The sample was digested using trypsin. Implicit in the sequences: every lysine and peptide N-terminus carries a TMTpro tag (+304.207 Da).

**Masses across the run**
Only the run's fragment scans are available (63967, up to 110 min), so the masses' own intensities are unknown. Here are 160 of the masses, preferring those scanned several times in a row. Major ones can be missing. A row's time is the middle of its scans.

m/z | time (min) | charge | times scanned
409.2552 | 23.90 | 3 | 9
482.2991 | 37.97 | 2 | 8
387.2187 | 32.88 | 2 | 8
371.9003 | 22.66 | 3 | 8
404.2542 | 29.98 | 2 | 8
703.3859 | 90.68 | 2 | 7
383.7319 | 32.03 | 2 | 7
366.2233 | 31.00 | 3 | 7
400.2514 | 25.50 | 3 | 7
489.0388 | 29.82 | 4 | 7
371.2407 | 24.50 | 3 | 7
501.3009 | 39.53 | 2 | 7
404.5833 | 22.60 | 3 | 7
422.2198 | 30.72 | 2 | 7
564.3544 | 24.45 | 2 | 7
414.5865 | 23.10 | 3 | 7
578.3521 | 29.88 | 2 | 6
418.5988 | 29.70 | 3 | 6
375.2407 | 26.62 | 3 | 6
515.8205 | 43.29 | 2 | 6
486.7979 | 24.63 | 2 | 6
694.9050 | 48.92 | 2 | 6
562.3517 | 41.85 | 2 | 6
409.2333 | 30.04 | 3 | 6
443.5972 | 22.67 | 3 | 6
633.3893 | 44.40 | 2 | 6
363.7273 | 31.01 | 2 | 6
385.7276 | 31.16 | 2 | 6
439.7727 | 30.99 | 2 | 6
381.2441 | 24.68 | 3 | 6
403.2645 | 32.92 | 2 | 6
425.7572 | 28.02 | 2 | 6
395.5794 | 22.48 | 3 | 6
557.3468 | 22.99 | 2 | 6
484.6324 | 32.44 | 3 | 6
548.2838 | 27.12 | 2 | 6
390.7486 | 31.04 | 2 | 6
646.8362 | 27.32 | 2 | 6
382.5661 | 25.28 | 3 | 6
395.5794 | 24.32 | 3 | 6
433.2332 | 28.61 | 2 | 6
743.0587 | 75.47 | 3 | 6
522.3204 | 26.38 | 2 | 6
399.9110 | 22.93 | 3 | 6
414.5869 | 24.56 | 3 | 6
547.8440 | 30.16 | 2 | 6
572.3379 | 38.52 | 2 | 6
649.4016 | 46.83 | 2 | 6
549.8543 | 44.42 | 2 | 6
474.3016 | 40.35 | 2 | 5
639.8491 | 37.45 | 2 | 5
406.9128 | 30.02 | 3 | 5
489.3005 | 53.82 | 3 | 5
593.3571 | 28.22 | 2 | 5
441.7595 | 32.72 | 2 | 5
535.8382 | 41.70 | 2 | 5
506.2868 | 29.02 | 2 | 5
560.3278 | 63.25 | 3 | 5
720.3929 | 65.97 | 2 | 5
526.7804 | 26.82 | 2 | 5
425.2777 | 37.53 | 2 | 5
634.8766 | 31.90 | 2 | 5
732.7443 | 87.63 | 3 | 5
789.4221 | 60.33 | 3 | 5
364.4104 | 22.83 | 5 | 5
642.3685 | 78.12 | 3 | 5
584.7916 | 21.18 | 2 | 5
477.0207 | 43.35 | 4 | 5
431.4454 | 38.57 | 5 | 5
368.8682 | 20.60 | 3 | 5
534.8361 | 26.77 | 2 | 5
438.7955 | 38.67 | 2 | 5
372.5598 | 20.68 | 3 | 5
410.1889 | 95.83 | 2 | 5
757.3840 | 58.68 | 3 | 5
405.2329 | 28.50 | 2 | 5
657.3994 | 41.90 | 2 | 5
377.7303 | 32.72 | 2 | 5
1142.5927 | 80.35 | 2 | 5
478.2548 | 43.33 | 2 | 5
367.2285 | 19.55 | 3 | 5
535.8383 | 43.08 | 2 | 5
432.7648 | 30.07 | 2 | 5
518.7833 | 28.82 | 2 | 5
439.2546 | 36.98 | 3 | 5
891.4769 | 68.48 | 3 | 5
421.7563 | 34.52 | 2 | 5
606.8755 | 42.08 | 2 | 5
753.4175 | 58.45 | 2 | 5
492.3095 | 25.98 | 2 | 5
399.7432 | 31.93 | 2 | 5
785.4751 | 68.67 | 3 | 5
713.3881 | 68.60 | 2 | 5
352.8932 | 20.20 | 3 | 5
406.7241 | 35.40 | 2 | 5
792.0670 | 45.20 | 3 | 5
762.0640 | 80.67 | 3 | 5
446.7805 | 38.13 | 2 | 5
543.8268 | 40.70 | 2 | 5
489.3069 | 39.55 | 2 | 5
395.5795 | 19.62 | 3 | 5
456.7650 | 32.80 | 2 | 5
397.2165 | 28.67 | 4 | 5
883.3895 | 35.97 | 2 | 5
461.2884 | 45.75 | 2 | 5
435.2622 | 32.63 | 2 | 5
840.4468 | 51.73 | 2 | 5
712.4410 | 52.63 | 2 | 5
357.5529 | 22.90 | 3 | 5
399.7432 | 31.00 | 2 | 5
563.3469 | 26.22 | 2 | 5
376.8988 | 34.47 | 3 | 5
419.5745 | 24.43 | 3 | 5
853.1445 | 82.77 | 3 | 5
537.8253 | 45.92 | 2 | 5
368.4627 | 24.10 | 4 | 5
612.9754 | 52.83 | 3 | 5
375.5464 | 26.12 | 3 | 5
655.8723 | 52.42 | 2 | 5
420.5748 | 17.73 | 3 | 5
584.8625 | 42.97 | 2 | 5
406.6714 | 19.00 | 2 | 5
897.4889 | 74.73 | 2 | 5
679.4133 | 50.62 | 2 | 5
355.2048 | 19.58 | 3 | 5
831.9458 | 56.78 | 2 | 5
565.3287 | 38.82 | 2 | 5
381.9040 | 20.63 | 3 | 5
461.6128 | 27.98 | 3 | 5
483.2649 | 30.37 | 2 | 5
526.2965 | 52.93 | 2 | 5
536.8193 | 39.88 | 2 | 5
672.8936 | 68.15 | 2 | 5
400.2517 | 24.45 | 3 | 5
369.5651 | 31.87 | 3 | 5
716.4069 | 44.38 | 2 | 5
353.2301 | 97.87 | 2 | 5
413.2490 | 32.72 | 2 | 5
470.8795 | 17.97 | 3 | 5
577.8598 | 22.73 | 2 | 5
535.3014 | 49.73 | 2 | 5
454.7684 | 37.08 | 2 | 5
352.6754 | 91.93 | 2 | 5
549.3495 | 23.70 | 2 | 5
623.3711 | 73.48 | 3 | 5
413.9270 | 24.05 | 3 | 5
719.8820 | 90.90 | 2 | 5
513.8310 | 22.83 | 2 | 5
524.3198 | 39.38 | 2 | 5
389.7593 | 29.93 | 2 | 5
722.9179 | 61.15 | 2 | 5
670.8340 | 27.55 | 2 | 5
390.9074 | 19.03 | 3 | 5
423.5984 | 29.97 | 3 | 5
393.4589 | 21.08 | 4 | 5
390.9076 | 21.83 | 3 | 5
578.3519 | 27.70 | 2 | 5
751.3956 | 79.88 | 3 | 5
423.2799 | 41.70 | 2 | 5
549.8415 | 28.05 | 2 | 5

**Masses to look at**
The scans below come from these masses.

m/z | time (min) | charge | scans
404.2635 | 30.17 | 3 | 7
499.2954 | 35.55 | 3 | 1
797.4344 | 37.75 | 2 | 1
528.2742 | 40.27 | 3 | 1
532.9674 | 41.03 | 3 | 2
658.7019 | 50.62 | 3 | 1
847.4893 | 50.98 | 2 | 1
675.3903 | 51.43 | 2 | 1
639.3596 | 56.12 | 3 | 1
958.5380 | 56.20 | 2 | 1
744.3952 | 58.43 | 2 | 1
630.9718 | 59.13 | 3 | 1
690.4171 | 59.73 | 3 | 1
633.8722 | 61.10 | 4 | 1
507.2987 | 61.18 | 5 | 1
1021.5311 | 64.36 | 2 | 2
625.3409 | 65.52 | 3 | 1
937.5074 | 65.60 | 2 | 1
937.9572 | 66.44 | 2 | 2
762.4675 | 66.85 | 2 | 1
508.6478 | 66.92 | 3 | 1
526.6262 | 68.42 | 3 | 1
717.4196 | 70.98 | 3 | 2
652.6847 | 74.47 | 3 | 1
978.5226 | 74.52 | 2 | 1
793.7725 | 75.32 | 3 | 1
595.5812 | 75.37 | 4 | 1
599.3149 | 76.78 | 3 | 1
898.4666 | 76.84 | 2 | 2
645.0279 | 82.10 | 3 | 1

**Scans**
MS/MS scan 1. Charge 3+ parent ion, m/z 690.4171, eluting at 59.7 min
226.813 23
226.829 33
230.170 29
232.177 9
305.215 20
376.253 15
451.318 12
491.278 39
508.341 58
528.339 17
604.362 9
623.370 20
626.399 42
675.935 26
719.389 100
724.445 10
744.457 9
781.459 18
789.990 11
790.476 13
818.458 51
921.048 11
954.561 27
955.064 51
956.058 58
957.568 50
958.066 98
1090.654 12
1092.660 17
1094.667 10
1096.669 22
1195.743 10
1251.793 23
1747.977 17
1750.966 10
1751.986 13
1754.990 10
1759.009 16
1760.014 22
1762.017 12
What each peak is:
b4 719.389
y2 508.341
b5 818.458
y6 2+ 626.399
b2 491.278
y7 2+ 675.935
y6 1251.793
y3 623.370
intact tag 305.215
b9 2+ 781.459
y4 2+ 528.339
b1 376.253
y1 451.318
y9 2+ 789.990
y8-H2O 2+ 724.445
b3 604.362
PVKD internal 744.457
Candidate sequences: {"ADLN(+0.98)VPVKDGK": "high"}

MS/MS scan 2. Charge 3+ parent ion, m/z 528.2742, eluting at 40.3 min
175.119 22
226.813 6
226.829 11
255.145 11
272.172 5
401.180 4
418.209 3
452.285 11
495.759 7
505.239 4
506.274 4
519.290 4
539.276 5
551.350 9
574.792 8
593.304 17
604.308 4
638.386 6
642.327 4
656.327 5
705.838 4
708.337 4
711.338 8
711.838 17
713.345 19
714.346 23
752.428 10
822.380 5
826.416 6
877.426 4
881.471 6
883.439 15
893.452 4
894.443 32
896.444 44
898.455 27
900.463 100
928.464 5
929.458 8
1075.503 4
What each peak is:
y1 175.119
y5 593.304
y2-NH3 255.145
b7 2+ 574.792
b5 2+ 495.759
y7 822.380
b6 2+ 539.276
y2 272.172
b8 2+ 656.327
y6 708.337
y9-NH3 1075.503
y4 506.274
y3-NH3 418.209
Candidate sequences: {"WNRNDSAYPR": "high"}

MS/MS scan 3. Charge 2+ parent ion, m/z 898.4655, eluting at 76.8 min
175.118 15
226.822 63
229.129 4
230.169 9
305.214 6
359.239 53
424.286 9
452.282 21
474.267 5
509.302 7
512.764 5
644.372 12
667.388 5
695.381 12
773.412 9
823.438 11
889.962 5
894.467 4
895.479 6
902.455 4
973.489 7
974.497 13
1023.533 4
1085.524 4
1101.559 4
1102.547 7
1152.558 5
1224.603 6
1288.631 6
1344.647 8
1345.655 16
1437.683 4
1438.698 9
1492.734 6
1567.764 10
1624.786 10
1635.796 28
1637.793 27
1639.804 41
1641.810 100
What each peak is:
y3 359.239
b1 452.282
y1 175.118
b3 695.381
y6 644.372
b4 823.438
y7 773.412
a1 424.286
y12 1344.647
b2 509.302
y9 973.489
intact tag 305.214
p-NH3 2+ 889.962
y4 474.267
b7 1152.558
a3 667.388
y10 1101.559
y2-NH3 229.129
y8 902.455
b10 1437.683
b5 894.467
Candidate sequences: {"FGWQAEEAVDIAR": "high"}

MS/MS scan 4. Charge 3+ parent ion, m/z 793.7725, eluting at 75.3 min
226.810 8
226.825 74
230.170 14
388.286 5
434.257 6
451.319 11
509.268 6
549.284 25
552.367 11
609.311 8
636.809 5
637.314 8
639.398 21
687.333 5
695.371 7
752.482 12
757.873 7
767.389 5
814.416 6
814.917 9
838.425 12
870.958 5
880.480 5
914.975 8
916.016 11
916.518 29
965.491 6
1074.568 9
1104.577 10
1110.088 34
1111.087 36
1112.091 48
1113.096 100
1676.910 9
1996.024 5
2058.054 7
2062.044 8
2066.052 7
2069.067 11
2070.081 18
What each peak is:
b2 549.284
y3 639.398
b5 838.425
y4 752.482
y2 552.367
y13 2+ 916.016
y1 451.319
b11 2+ 13C 814.917
b8 2+ 13C 637.314
b10 2+ 757.873
b11 2+ 814.416
b1 434.257
b8 2+ 636.809
b12 2+ 870.958
b4 767.389
Candidate sequences: {"EDFAAYRDELIISTK": "high"}

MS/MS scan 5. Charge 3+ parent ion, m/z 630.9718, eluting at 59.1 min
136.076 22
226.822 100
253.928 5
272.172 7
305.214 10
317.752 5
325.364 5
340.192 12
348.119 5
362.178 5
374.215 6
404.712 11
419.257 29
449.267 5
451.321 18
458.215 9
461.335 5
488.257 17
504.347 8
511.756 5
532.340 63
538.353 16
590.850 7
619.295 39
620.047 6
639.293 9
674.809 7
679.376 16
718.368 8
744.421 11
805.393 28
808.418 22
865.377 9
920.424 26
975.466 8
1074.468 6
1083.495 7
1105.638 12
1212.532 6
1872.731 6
What each peak is:
b2 532.340
y5 619.295
b1 419.257
y7 805.393
y8 920.424
b4 808.418
imm Y 136.076
y4 488.257
b3 679.376
b4-CH4SO 744.421
intact tag 305.214
a2 504.347
y6 718.368
y9 1083.495
y3 374.215
y10 1212.532
Candidate sequences: {"NLM(+15.99)EYDSVMNAQR": "high"}

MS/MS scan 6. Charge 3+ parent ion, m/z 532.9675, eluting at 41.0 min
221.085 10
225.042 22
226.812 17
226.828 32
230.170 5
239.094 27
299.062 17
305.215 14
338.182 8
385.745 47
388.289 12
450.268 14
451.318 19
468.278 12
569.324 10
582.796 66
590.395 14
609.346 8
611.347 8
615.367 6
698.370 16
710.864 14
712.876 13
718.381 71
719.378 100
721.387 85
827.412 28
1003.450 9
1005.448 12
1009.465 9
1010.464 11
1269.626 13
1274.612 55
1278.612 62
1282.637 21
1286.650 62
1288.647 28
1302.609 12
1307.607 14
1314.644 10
What each peak is:
y3 2+ 385.745
b4 827.412
y1 451.318
b3 698.370
intact tag 305.215
y2-NH3 590.395
y4 2+ 450.268
b1 468.278
b2 569.324
Candidate sequences: {"YTEEYRK": "high"}

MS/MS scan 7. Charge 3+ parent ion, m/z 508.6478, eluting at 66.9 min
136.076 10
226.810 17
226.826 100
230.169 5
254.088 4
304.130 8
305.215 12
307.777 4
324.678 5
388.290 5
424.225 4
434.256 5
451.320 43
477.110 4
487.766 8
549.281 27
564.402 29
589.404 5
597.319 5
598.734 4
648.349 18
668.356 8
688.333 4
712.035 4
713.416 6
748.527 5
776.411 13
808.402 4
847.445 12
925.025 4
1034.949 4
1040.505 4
What each peak is:
y1 451.320
y2 564.402
b2 549.281
b3 648.349
b4 776.411
b5 847.445
intact tag 305.215
b1 434.256
y4 748.527
Candidate sequences: {"EDVQAILK": "high"}

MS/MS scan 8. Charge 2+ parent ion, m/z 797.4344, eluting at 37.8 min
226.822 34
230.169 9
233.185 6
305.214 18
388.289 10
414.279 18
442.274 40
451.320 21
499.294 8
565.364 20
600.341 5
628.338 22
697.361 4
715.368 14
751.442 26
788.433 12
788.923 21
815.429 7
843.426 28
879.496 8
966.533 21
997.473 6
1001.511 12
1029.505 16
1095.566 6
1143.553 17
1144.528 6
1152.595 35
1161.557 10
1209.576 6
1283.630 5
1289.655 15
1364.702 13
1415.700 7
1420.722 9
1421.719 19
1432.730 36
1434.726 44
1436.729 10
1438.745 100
What each peak is:
b1 442.274
y7 1152.595
b5 843.426
y3 751.442
b3 628.338
y1 451.320
p-NH3 2+ 788.923
y5 966.533
y2 565.364
intact tag 305.214
a1 414.279
b7 1143.553
b6 1029.505
b4 715.368
p-H2O 2+ 788.433
a6 1001.511
y4 879.496
b2 499.294
a5 815.429
y6 1095.566
a3 600.341
b4-H2O 697.361
Candidate sequences: {"HGESQWNK": "high"}

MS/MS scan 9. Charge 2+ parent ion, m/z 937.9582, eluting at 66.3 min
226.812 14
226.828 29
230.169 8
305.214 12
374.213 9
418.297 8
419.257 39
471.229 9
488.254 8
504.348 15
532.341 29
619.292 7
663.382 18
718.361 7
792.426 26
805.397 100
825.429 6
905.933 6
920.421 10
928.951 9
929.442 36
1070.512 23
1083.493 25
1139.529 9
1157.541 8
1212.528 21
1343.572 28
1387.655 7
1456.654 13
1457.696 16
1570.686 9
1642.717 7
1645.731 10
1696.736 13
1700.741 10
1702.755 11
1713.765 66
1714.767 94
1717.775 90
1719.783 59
Relative to scan 5, the neutral mass is about 15.99 Da lighter. Shared peaks include scan 5's y3, y4, y5, y6, y7, y8, y9 and y10. Moved by the same mass: that scan's b3 to 663.382, b4 to 792.426.
What each peak is:
y7 805.397
b1 419.257
p-NH3 2+ 929.442
b2 532.341
y11 1343.572
b4 792.426
y9 1083.493
b6 1070.512
y10 1212.528
b3 663.382
a2 504.348
y12 1456.654
intact tag 305.214
y8 920.421
y4-NH3 471.229
p-H2O 2+ 928.951
b7-H2O 1139.529
y3 374.213
y4 488.254
b7 1157.541
y5 619.292
y6 718.361
b9 1387.655
Candidate sequences: {"NLMEYDSVMNAQR": "high"}

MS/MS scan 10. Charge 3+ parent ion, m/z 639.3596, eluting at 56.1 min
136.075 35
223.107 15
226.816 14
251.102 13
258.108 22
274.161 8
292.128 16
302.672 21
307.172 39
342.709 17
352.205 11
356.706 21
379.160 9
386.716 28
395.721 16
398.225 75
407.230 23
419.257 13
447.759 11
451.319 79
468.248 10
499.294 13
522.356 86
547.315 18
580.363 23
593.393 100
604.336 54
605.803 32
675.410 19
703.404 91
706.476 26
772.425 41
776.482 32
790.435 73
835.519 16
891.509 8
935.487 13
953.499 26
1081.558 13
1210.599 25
What each peak is:
y3 593.393
b4 703.404
y2 522.356
y1 451.319
b5 790.435
b3 604.336
b5-H2O 772.425
imm Y 136.075
y4 706.476
b6 953.499
b8 1210.599
QE internal 258.108
a4 675.410
b2 547.315
YQ internal 292.128
y5 835.519
SY-CO internal 223.107
SY internal 251.102
b1 419.257
b6-H2O 935.487
b7 1081.558
SYQ internal 379.160
Candidate sequences: {"NQGVSYQEIAAK": "high"}

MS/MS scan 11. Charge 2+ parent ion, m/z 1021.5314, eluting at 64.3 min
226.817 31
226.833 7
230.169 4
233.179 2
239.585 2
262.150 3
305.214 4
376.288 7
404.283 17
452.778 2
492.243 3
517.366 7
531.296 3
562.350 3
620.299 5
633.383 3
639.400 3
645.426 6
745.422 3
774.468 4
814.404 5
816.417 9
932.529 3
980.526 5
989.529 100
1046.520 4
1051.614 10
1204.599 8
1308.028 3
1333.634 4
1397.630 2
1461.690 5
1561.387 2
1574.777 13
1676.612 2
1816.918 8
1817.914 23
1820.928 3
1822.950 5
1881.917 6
What each peak is:
p-CH4SO 2+ 989.529
b1 404.283
y15-CH4SO 1574.777
y8 816.417
y12-CH4SO 1204.599
a1 376.288
b2 517.366
b3 645.426
y14-CH4SO 1461.690
y6 620.299
intact tag 305.214
y10-CH4SO 1046.520
y13-CH4SO 1333.634
b4 774.468
y2 262.150
b6 932.529
y4 492.243
y13 1397.630
Candidate sequences: {"VLQEGTFM(+15.99)PVGATESR": "high"}

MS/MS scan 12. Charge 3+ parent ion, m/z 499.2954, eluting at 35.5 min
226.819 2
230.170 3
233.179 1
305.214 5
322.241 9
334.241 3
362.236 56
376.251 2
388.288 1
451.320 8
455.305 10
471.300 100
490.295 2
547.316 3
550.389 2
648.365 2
What each peak is:
y1 451.320
intact tag 305.214
b3 547.316
b1 376.251
y2 550.389
b4 648.365
b2 490.295
Candidate sequences: {"ANGTSQT(-18.01)VK": "very low", "ANGTS(-18.01)QTVK": "very low"}

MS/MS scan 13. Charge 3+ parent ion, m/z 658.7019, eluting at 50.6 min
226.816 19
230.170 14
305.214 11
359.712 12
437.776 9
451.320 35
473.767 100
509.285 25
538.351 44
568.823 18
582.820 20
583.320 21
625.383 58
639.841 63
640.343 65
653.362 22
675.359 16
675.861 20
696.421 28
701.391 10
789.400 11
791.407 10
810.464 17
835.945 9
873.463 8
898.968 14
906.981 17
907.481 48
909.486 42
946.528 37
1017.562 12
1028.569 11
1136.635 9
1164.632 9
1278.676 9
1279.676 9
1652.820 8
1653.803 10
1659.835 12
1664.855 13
What each peak is:
b5 2+ 473.767
b8 2+ 13C 640.343
b8 2+ 639.841
y3 625.383
y2 538.351
b5 946.528
y1 451.320
y4 696.421
b6 2+ 509.285
b7 2+ 13C 583.320
b7 2+ 582.820
b9 2+ 13C 675.861
y5 810.464
b9 2+ 675.359
b3 2+ 359.712
b6 1017.562
y7 1028.569
intact tag 305.214
b3-NH3 701.391
b8 13C 1279.676
b7 1164.632
b8 1278.676
a7 1136.635
Candidate sequences: {"RQEIDAFNASSK": "high"}

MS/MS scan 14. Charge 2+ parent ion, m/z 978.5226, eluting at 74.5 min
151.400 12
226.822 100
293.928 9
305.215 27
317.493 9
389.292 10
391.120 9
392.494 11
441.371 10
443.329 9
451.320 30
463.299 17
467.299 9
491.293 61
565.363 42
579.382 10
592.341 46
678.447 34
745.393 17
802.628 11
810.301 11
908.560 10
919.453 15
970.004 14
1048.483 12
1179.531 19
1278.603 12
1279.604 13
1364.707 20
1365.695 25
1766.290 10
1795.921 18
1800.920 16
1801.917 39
What each peak is:
b1 491.293
b2 592.341
y2 565.363
y3 678.447
y1 451.320
intact tag 305.215
y9 1364.707
b7 1179.531
a1 463.299
b5 919.453
p-NH3 2+ 970.004
b8 13C 1279.604
b8 1278.603
b6 1048.483
y5 908.560
Candidate sequences: {"WTPDDEMVLNK": "high"}

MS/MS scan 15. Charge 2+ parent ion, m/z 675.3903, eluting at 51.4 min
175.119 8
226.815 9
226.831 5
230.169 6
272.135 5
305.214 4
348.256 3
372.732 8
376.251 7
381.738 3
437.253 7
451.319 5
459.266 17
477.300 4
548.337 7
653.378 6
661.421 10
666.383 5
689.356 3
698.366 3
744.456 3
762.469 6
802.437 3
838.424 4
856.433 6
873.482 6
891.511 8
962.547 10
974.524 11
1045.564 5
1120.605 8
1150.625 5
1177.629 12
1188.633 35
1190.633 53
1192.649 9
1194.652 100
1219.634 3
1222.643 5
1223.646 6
What each peak is:
y4 459.266
y9 974.524
b4 661.421
b7 962.547
b6 891.511
y1 175.119
b3 548.337
b1 376.251
y8 873.482
b5 762.469
p-H2O 2+ 666.383
y2-NH3 272.135
b2 477.300
intact tag 305.214
y6 689.356
b5-H2O 744.456
a1 348.256
y7 802.437
Candidate sequences: {"ATALTEAVNR": "high"}

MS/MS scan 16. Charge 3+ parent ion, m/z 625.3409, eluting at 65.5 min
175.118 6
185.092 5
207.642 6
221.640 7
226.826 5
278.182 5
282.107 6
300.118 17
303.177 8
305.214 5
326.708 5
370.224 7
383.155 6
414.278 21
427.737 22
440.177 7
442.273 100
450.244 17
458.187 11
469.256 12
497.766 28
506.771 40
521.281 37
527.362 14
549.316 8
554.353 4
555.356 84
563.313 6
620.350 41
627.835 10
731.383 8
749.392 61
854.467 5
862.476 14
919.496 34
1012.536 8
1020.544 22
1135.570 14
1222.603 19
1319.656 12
What each peak is:
b1 442.273
b2 555.356
y7 749.392
y6 620.350
b7 2+ 506.771
y5 521.281
y9 919.496
b7-H2O 2+ 497.766
y10 1020.544
b5 2+ 427.737
a1 414.278
y12 1222.603
y4 450.244
PSD internal 300.118
a2 527.362
y11 1135.570
y8 862.476
b6-H2O 2+ 469.256
y13 1319.656
PSDTG internal 458.187
b9 2+ 627.835
y3 303.177
y7-H2O 731.383
b7 1012.536
b1 2+ 221.640
b4 2+ 370.224
PSD-H2O internal 282.107
b8 2+ 563.313
y1 175.118
b2 2+ 278.182
PS internal 185.092
b3 2+ 326.708
b5 854.467
intact tag 305.214
Candidate sequences: {"HLPSDTGIEVAFAGR": "high"}

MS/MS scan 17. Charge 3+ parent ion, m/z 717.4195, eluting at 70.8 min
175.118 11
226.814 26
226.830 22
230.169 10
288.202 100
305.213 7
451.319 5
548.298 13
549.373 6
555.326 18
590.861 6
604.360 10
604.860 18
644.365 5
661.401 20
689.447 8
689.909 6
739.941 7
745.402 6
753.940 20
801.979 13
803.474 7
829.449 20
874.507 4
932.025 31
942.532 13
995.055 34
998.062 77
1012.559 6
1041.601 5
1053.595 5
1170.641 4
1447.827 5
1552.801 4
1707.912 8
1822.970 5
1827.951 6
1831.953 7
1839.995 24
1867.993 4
What each peak is:
y2 288.202
b13 2+ 932.025
b7 2+ 661.401
y8 829.449
b9 2+ 753.940
b6 2+ 604.860
b5 2+ 555.326
b3 548.298
y9 942.532
y12 2+ 801.979
y1 175.118
b10 2+ 803.474
intact tag 305.213
b8 2+ 689.909
y6 644.365
y10 1041.601
y11 1170.641
b12 2+ 874.507
Candidate sequences: {"GADKQ(+0.98)VIGQVAADLR": "high"}

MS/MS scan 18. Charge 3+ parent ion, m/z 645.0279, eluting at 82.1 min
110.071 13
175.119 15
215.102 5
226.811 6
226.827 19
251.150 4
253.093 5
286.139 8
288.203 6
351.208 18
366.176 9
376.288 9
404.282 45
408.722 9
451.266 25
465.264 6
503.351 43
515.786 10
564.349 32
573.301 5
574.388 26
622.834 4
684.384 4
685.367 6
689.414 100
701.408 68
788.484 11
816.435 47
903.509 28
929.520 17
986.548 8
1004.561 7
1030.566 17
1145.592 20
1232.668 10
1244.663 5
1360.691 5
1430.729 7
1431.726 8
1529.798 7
What each peak is:
b4 689.414
y5 701.408
y6 816.435
b1 404.282
b2 503.351
y4 564.349
b6 903.509
b3 574.388
y3 451.266
y9 1145.592
y5 2+ 351.208
y7 929.520
y8 1030.566
y1 175.119
imm H 110.071
b5 788.484
b9 1232.668
y8 2+ 515.786
y6 2+ 408.722
LDH internal 366.176
a1 376.288
y12 13C 1431.726
VAD internal 286.139
b7-H2O 986.548
y12 1430.729
b7 1004.561
y13 1529.798
y7 2+ 465.264
b10 2+ 685.367
y2 288.203
DH internal 253.093
y9 2+ 573.301
DV internal 215.102
y10 1244.663
HL internal 251.150
y5-NH3 684.384
y10 2+ 622.834
Candidate sequences: {"VVADVDTLDHLYLR": "high"}

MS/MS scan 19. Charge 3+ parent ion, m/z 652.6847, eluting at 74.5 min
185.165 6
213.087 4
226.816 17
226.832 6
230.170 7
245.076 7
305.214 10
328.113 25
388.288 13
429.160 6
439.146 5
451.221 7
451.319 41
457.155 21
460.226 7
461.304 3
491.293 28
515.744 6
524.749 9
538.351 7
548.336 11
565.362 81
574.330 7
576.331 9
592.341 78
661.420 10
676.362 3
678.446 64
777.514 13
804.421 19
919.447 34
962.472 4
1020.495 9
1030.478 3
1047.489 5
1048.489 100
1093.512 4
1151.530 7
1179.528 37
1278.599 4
The same neutral mass as scan 14, at another charge and at about the same time. The peaks in common include scan 14's b2, b5, b6, b7, b8, y1, y2 and y3.
What each peak is:
b6 1048.489
y2 565.362
b2 592.341
y3 678.446
y1 451.319
b7 1179.528
b5 919.447
b1 491.293
PDD internal 328.113
PDDE internal 457.155
b4 804.421
y4 777.514
y2-NH3 548.336
intact tag 305.214
y3-NH3 661.420
a6 1020.495
DE internal 245.076
a7 1151.530
b2-H2O 574.330
TPDD internal 429.160
PD internal 213.087
b8 1278.599
b6-H2O 1030.478
Candidate sequences: {"WTPDDEMVLNK": "high"}

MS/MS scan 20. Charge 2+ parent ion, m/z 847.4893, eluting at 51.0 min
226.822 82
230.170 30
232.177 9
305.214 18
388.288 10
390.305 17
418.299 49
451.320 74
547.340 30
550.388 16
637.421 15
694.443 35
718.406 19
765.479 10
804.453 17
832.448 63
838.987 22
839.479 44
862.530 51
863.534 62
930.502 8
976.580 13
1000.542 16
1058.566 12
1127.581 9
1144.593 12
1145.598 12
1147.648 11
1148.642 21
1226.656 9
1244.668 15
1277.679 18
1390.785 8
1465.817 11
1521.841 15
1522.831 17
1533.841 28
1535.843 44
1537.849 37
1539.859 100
What each peak is:
y1 451.320
b5 832.448
y6 862.530
b1 418.299
y4 694.443
b2 547.340
p-NH3 2+ 838.987
b4 718.406
intact tag 305.214
a5 804.453
a1 390.305
y2 550.388
b7 1000.542
y3 637.421
y7 976.580
b9 13C 1145.598
b9 1144.593
y9 1147.648
y5 765.479
Candidate sequences: {"LEGNNPAGSVK": "high"}

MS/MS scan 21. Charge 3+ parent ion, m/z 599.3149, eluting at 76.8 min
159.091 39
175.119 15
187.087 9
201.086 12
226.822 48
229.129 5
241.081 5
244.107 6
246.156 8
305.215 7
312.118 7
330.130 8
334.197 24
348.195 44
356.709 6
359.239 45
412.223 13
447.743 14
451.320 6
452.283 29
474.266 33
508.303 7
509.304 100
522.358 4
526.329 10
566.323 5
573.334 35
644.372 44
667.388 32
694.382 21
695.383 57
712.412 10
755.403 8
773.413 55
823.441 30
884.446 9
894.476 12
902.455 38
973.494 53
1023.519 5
Same neutral mass as scan 3, at another charge and at about the same time. Recurring here: that scan's b5, y1, y3, y4, y6, y7, y8 and y9.
What each peak is:
b2 509.304
b3 695.383
y7 773.413
y9 973.494
y3 359.239
y6 644.372
imm W 159.091
y8 902.455
y5 573.334
y4 474.266
a3 667.388
b4 823.441
b1 452.283
y1 175.119
AE internal 201.086
b5 894.476
y8-H2O 884.446
y2 246.156
y7-H2O 755.403
AEE internal 330.130
intact tag 305.215
AEE-H2O internal 312.118
GW internal 244.107
b6 1023.519
y2-NH3 229.129
Candidate sequences: {"FGWQAEEAVDIAR": "high"}

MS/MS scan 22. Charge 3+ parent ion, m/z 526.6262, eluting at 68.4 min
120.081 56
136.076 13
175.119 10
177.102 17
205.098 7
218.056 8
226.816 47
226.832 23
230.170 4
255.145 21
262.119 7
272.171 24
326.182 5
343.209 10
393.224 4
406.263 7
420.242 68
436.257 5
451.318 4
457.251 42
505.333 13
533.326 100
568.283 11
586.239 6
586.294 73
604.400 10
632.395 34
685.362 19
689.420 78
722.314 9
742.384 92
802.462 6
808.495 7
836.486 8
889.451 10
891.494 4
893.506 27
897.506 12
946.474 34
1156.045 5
What each peak is:
b2 533.326
y7 742.384
b4 689.420
y5 586.294
b1 420.242
imm F 120.081
y4 457.251
b3 632.395
y9 946.474
b6 893.506
y2 272.171
y2-NH3 255.145
y6 685.362
GF-CO internal 177.102
a2 505.333
y5-H2O 568.283
y8 889.451
a3 604.400
y3 343.209
y1 175.119
b5 836.486
GF internal 205.098
GFG internal 262.119
y3-NH3 326.182
Candidate sequences: {"DLVGFGVENAPR": "high"}

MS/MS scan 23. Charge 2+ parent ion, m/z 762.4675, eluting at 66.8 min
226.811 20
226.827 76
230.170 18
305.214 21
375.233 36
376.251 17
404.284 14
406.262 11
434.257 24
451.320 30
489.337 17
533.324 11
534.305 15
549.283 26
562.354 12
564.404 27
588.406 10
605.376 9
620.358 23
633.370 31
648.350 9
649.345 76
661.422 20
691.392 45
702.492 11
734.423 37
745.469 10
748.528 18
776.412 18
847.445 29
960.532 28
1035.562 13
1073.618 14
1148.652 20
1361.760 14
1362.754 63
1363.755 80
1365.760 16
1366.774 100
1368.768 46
Same neutral mass as scan 7, at another charge and at about the same time. Shared peaks include scan 7's b1, b2, b3, b4, b5, y1, y2 and y4.
What each peak is:
y1 451.320
b5 847.445
b6 960.532
y2 564.404
b2 549.283
b1 434.257
a3 620.358
intact tag 305.214
b4 776.412
y4 748.528
b7 1073.618
a1 406.262
b3 648.350
Candidate sequences: {"EDVQAILK": "high"}

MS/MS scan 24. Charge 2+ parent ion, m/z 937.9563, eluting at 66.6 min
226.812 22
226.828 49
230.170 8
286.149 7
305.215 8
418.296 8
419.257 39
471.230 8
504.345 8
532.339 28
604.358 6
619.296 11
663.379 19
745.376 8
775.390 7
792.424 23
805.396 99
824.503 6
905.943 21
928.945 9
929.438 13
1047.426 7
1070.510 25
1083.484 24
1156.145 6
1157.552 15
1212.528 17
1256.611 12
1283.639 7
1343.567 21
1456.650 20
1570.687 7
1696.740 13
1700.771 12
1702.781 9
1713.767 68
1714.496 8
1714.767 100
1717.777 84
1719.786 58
Same precursor as scan 9 and at about the same time. Recurring here: that scan's b6, b7, y5, y7, y9, y10, y11 and y12.
What each peak is:
y7 805.396
b1 419.257
b2 532.339
b6 1070.510
y9 1083.484
b4 792.424
y11 1343.567
y12 1456.650
b3 663.379
y10 1212.528
b7 1157.552
p-NH3 2+ 929.438
b8 1256.611
y5 619.296
p-H2O 2+ 928.945
a2 504.345
y4-NH3 471.230
intact tag 305.215
b4-NH3 775.390
y2-NH3 286.149
Candidate sequences: {"NLMEYDSVMNAQR": "high"}

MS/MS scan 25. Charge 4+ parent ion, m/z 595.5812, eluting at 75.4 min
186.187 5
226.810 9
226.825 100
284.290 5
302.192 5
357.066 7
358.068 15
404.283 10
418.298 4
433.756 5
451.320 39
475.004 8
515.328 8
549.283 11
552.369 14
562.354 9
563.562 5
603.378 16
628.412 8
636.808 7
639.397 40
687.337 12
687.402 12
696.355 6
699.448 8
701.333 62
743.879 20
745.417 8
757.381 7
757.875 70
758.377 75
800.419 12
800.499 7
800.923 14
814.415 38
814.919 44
Same neutral mass as scan 4, in a different charge state and at about the same time. Shared peaks include scan 4's b2, b8 2+, b10 2+, b11 2+, y1, y2 and y3.
What each peak is:
b10 2+ 13C 758.377
b10 2+ 757.875
b9 2+ 701.333
b11 2+ 13C 814.919
y3 639.397
y1 451.320
b11 2+ 814.415
y2 552.369
b2 549.283
b8 2+ 636.808
b3 696.355
Candidate sequences: {"EDFAAYRDELIISTK": "high"}

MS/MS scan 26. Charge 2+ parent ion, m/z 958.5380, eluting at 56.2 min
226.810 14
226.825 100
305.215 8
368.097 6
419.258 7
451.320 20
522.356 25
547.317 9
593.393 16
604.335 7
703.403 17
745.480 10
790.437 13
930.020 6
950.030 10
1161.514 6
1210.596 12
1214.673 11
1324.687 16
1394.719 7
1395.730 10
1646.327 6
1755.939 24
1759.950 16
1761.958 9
Same neutral mass as scan 10, in a different charge state and at about the same time. The peaks in common include that scan's b2, b3, b4, b5, b8, y1, y2 and y3.
What each peak is:
y2 522.356
y1 451.320
b4 703.403
y3 593.393
b5 790.437
b8 1210.596
p-NH3 2+ 950.030
b10 13C 1395.730
b2 547.317
intact tag 305.215
b3 604.335
b1 419.258
b10 1394.719
Candidate sequences: {"NQGVSYQEIAAK": "high"}

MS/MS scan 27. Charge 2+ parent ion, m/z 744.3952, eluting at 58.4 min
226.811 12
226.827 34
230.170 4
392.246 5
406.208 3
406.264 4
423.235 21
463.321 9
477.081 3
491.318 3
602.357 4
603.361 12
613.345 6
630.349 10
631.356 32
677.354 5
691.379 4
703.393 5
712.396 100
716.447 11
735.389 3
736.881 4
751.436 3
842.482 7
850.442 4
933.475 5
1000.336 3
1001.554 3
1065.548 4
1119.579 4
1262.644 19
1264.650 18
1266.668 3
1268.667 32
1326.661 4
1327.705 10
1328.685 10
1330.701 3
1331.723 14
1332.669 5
What each peak is:
p-CH4SO 2+ 712.396
y3 423.235
a2 463.321
b1 392.246
y9-CH4SO 933.475
b8 1065.548
y8 850.442
y3-NH3 406.208
p-H2O 2+ 735.389
b8-CH4SO 1001.554
b4 751.436
b2 491.318
Candidate sequences: {"SVM(+15.99)LAAGDTFR": "fairly high"}

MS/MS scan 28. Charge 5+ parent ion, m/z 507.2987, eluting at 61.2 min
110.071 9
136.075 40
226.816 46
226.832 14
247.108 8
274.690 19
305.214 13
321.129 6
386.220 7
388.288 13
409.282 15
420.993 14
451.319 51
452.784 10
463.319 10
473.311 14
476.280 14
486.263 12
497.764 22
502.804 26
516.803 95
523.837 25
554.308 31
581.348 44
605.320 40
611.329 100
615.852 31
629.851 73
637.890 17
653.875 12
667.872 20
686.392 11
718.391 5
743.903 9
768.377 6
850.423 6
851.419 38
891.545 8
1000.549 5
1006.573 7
What each peak is:
b6 2+ 516.803
b8 2+ 629.851
y1 451.319
y7 2+ 581.348
y6 2+ 523.837
y2 2+ 274.690
y8 2+ 637.890
y4 2+ 409.282
y5 2+ 473.311
intact tag 305.214
b9 2+ 686.392
b10 2+ 743.903
Candidate sequences: {"TIIRDEPELDTQLRPK": "high"}

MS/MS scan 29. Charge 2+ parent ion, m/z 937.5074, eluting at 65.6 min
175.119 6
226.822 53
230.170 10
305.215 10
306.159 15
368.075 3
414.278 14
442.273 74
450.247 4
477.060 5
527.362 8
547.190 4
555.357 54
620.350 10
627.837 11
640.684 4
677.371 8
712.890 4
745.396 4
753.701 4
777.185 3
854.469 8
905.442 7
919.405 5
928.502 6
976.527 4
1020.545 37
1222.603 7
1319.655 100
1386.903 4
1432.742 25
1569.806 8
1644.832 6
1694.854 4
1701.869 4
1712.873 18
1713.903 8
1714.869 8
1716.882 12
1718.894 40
Same neutral mass as scan 16, at another charge and at about the same time. Shared peaks include scan 16's b5, b9 2+, y1, y4, y6, y10, y12 and y13.
What each peak is:
y13 1319.655
b1 442.273
b2 555.357
y10 1020.545
y14 1432.742
a1 414.278
b9 2+ 627.837
y6 620.350
intact tag 305.215
b5 854.469
a2 527.362
b10 2+ 677.371
y12 1222.603
p-H2O 2+ 928.502
y1 175.119
b11 2+ 712.890
y4 450.247
Candidate sequences: {"HLPSDTGIEVAFAGR": "high"}

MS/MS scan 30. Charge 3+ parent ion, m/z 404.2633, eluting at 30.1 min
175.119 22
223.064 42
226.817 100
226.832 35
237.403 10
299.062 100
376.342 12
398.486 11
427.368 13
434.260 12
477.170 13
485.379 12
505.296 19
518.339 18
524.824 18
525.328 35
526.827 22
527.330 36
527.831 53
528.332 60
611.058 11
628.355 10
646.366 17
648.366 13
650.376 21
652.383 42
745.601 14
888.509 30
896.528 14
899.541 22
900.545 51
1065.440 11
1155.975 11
What each peak is: nothing assigned
Candidate sequences: no peptide assigned

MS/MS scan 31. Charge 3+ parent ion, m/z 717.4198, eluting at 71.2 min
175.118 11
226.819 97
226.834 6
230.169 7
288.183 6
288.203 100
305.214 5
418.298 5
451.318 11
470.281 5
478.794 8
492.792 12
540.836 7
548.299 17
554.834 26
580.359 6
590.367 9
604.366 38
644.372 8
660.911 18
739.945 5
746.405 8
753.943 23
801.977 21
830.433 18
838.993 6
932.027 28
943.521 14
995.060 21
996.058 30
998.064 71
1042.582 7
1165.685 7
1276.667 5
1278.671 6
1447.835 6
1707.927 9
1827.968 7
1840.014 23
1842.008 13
The same precursor as scan 17 and at about the same time. A modification may sit on another residue here, which would move the fragments between the two sites. Shared peaks include that scan's b3, b9 2+, b13 2+, y1, y2, y6 and y12 2+.
What each peak is:
y2 288.203
b6 2+ 604.366
b13 2+ 932.027
b5 2+ 554.834
b9 2+ 753.943
y12 2+ 801.977
b7 2+ 660.911
y8 830.433
b3 548.299
y9 943.521
y1 175.118
y6 644.372
y10 1042.582
b11 2+ 838.993
intact tag 305.214
Candidate sequences: {"GADKQVIGQ(+0.98)VAADLR": "high"}

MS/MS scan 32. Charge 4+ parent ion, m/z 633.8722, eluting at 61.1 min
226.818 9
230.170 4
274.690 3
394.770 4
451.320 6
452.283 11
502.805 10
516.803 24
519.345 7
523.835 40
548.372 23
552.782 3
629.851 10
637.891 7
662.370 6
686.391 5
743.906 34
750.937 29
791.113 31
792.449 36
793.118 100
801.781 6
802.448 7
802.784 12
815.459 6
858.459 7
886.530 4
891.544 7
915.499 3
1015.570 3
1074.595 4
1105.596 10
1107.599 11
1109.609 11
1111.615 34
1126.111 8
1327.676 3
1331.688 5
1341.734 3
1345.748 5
The same neutral mass as scan 28, in a different charge state and at about the same time. Recurring here: scan 28's b6 2+, b8 2+, b9 2+, b10 2+, y1, y2 2+, y6 2+ and y8 2+.
What each peak is:
y6 2+ 523.835
b10 2+ 743.906
y10 2+ 750.937
b6 2+ 516.803
y2 548.372
b5 2+ 452.283
b8 2+ 629.851
b2 519.345
b12 2+ 858.459
y8 2+ 637.891
y1 451.320
b14 3+ 662.370
y11 2+ 815.459
b9 2+ 686.391
b5-NH3 886.530
b4 2+ 394.770
b6-NH3 1015.570
y2 2+ 274.690
Candidate sequences: {"TIIRDEPELDTQLRPK": "high"}

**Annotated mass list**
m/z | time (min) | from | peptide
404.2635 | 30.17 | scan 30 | not assigned
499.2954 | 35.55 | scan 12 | ANGTSQT(-18.01)VK (only a guess)
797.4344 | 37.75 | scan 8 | HGESQWNK
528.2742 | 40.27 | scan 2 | WNRNDSAYPR
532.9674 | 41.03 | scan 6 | YTEEYRK
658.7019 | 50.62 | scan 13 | RQEIDAFNASSK
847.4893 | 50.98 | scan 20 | LEGNNPAGSVK
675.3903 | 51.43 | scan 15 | ATALTEAVNR
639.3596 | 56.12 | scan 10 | NQGVSYQEIAAK
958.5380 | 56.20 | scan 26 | NQGVSYQEIAAK
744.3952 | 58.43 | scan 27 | SVM(+15.99)LAAGDTFR
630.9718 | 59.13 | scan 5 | NLM(+15.99)EYDSVMNAQR
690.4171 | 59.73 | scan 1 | ADLN(+0.98)VPVKDGK
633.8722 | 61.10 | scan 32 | TIIRDEPELDTQLRPK
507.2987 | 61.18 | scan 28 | TIIRDEPELDTQLRPK
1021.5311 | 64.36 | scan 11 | VLQEGTFM(+15.99)PVGATESR
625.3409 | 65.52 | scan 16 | HLPSDTGIEVAFAGR
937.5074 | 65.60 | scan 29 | HLPSDTGIEVAFAGR
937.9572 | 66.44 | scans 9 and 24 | NLMEYDSVMNAQR
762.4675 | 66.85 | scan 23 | EDVQAILK
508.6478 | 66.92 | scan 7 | EDVQAILK
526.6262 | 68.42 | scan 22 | DLVGFGVENAPR
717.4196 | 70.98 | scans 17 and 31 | GADKQ(+0.98)VIGQVAADLR
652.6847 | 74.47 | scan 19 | WTPDDEMVLNK
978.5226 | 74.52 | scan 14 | WTPDDEMVLNK
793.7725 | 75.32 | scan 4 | EDFAAYRDELIISTK
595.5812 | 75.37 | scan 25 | EDFAAYRDELIISTK
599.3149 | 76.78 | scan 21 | FGWQAEEAVDIAR
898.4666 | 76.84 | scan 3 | FGWQAEEAVDIAR
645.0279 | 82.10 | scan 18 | VVADVDTLDHLYLR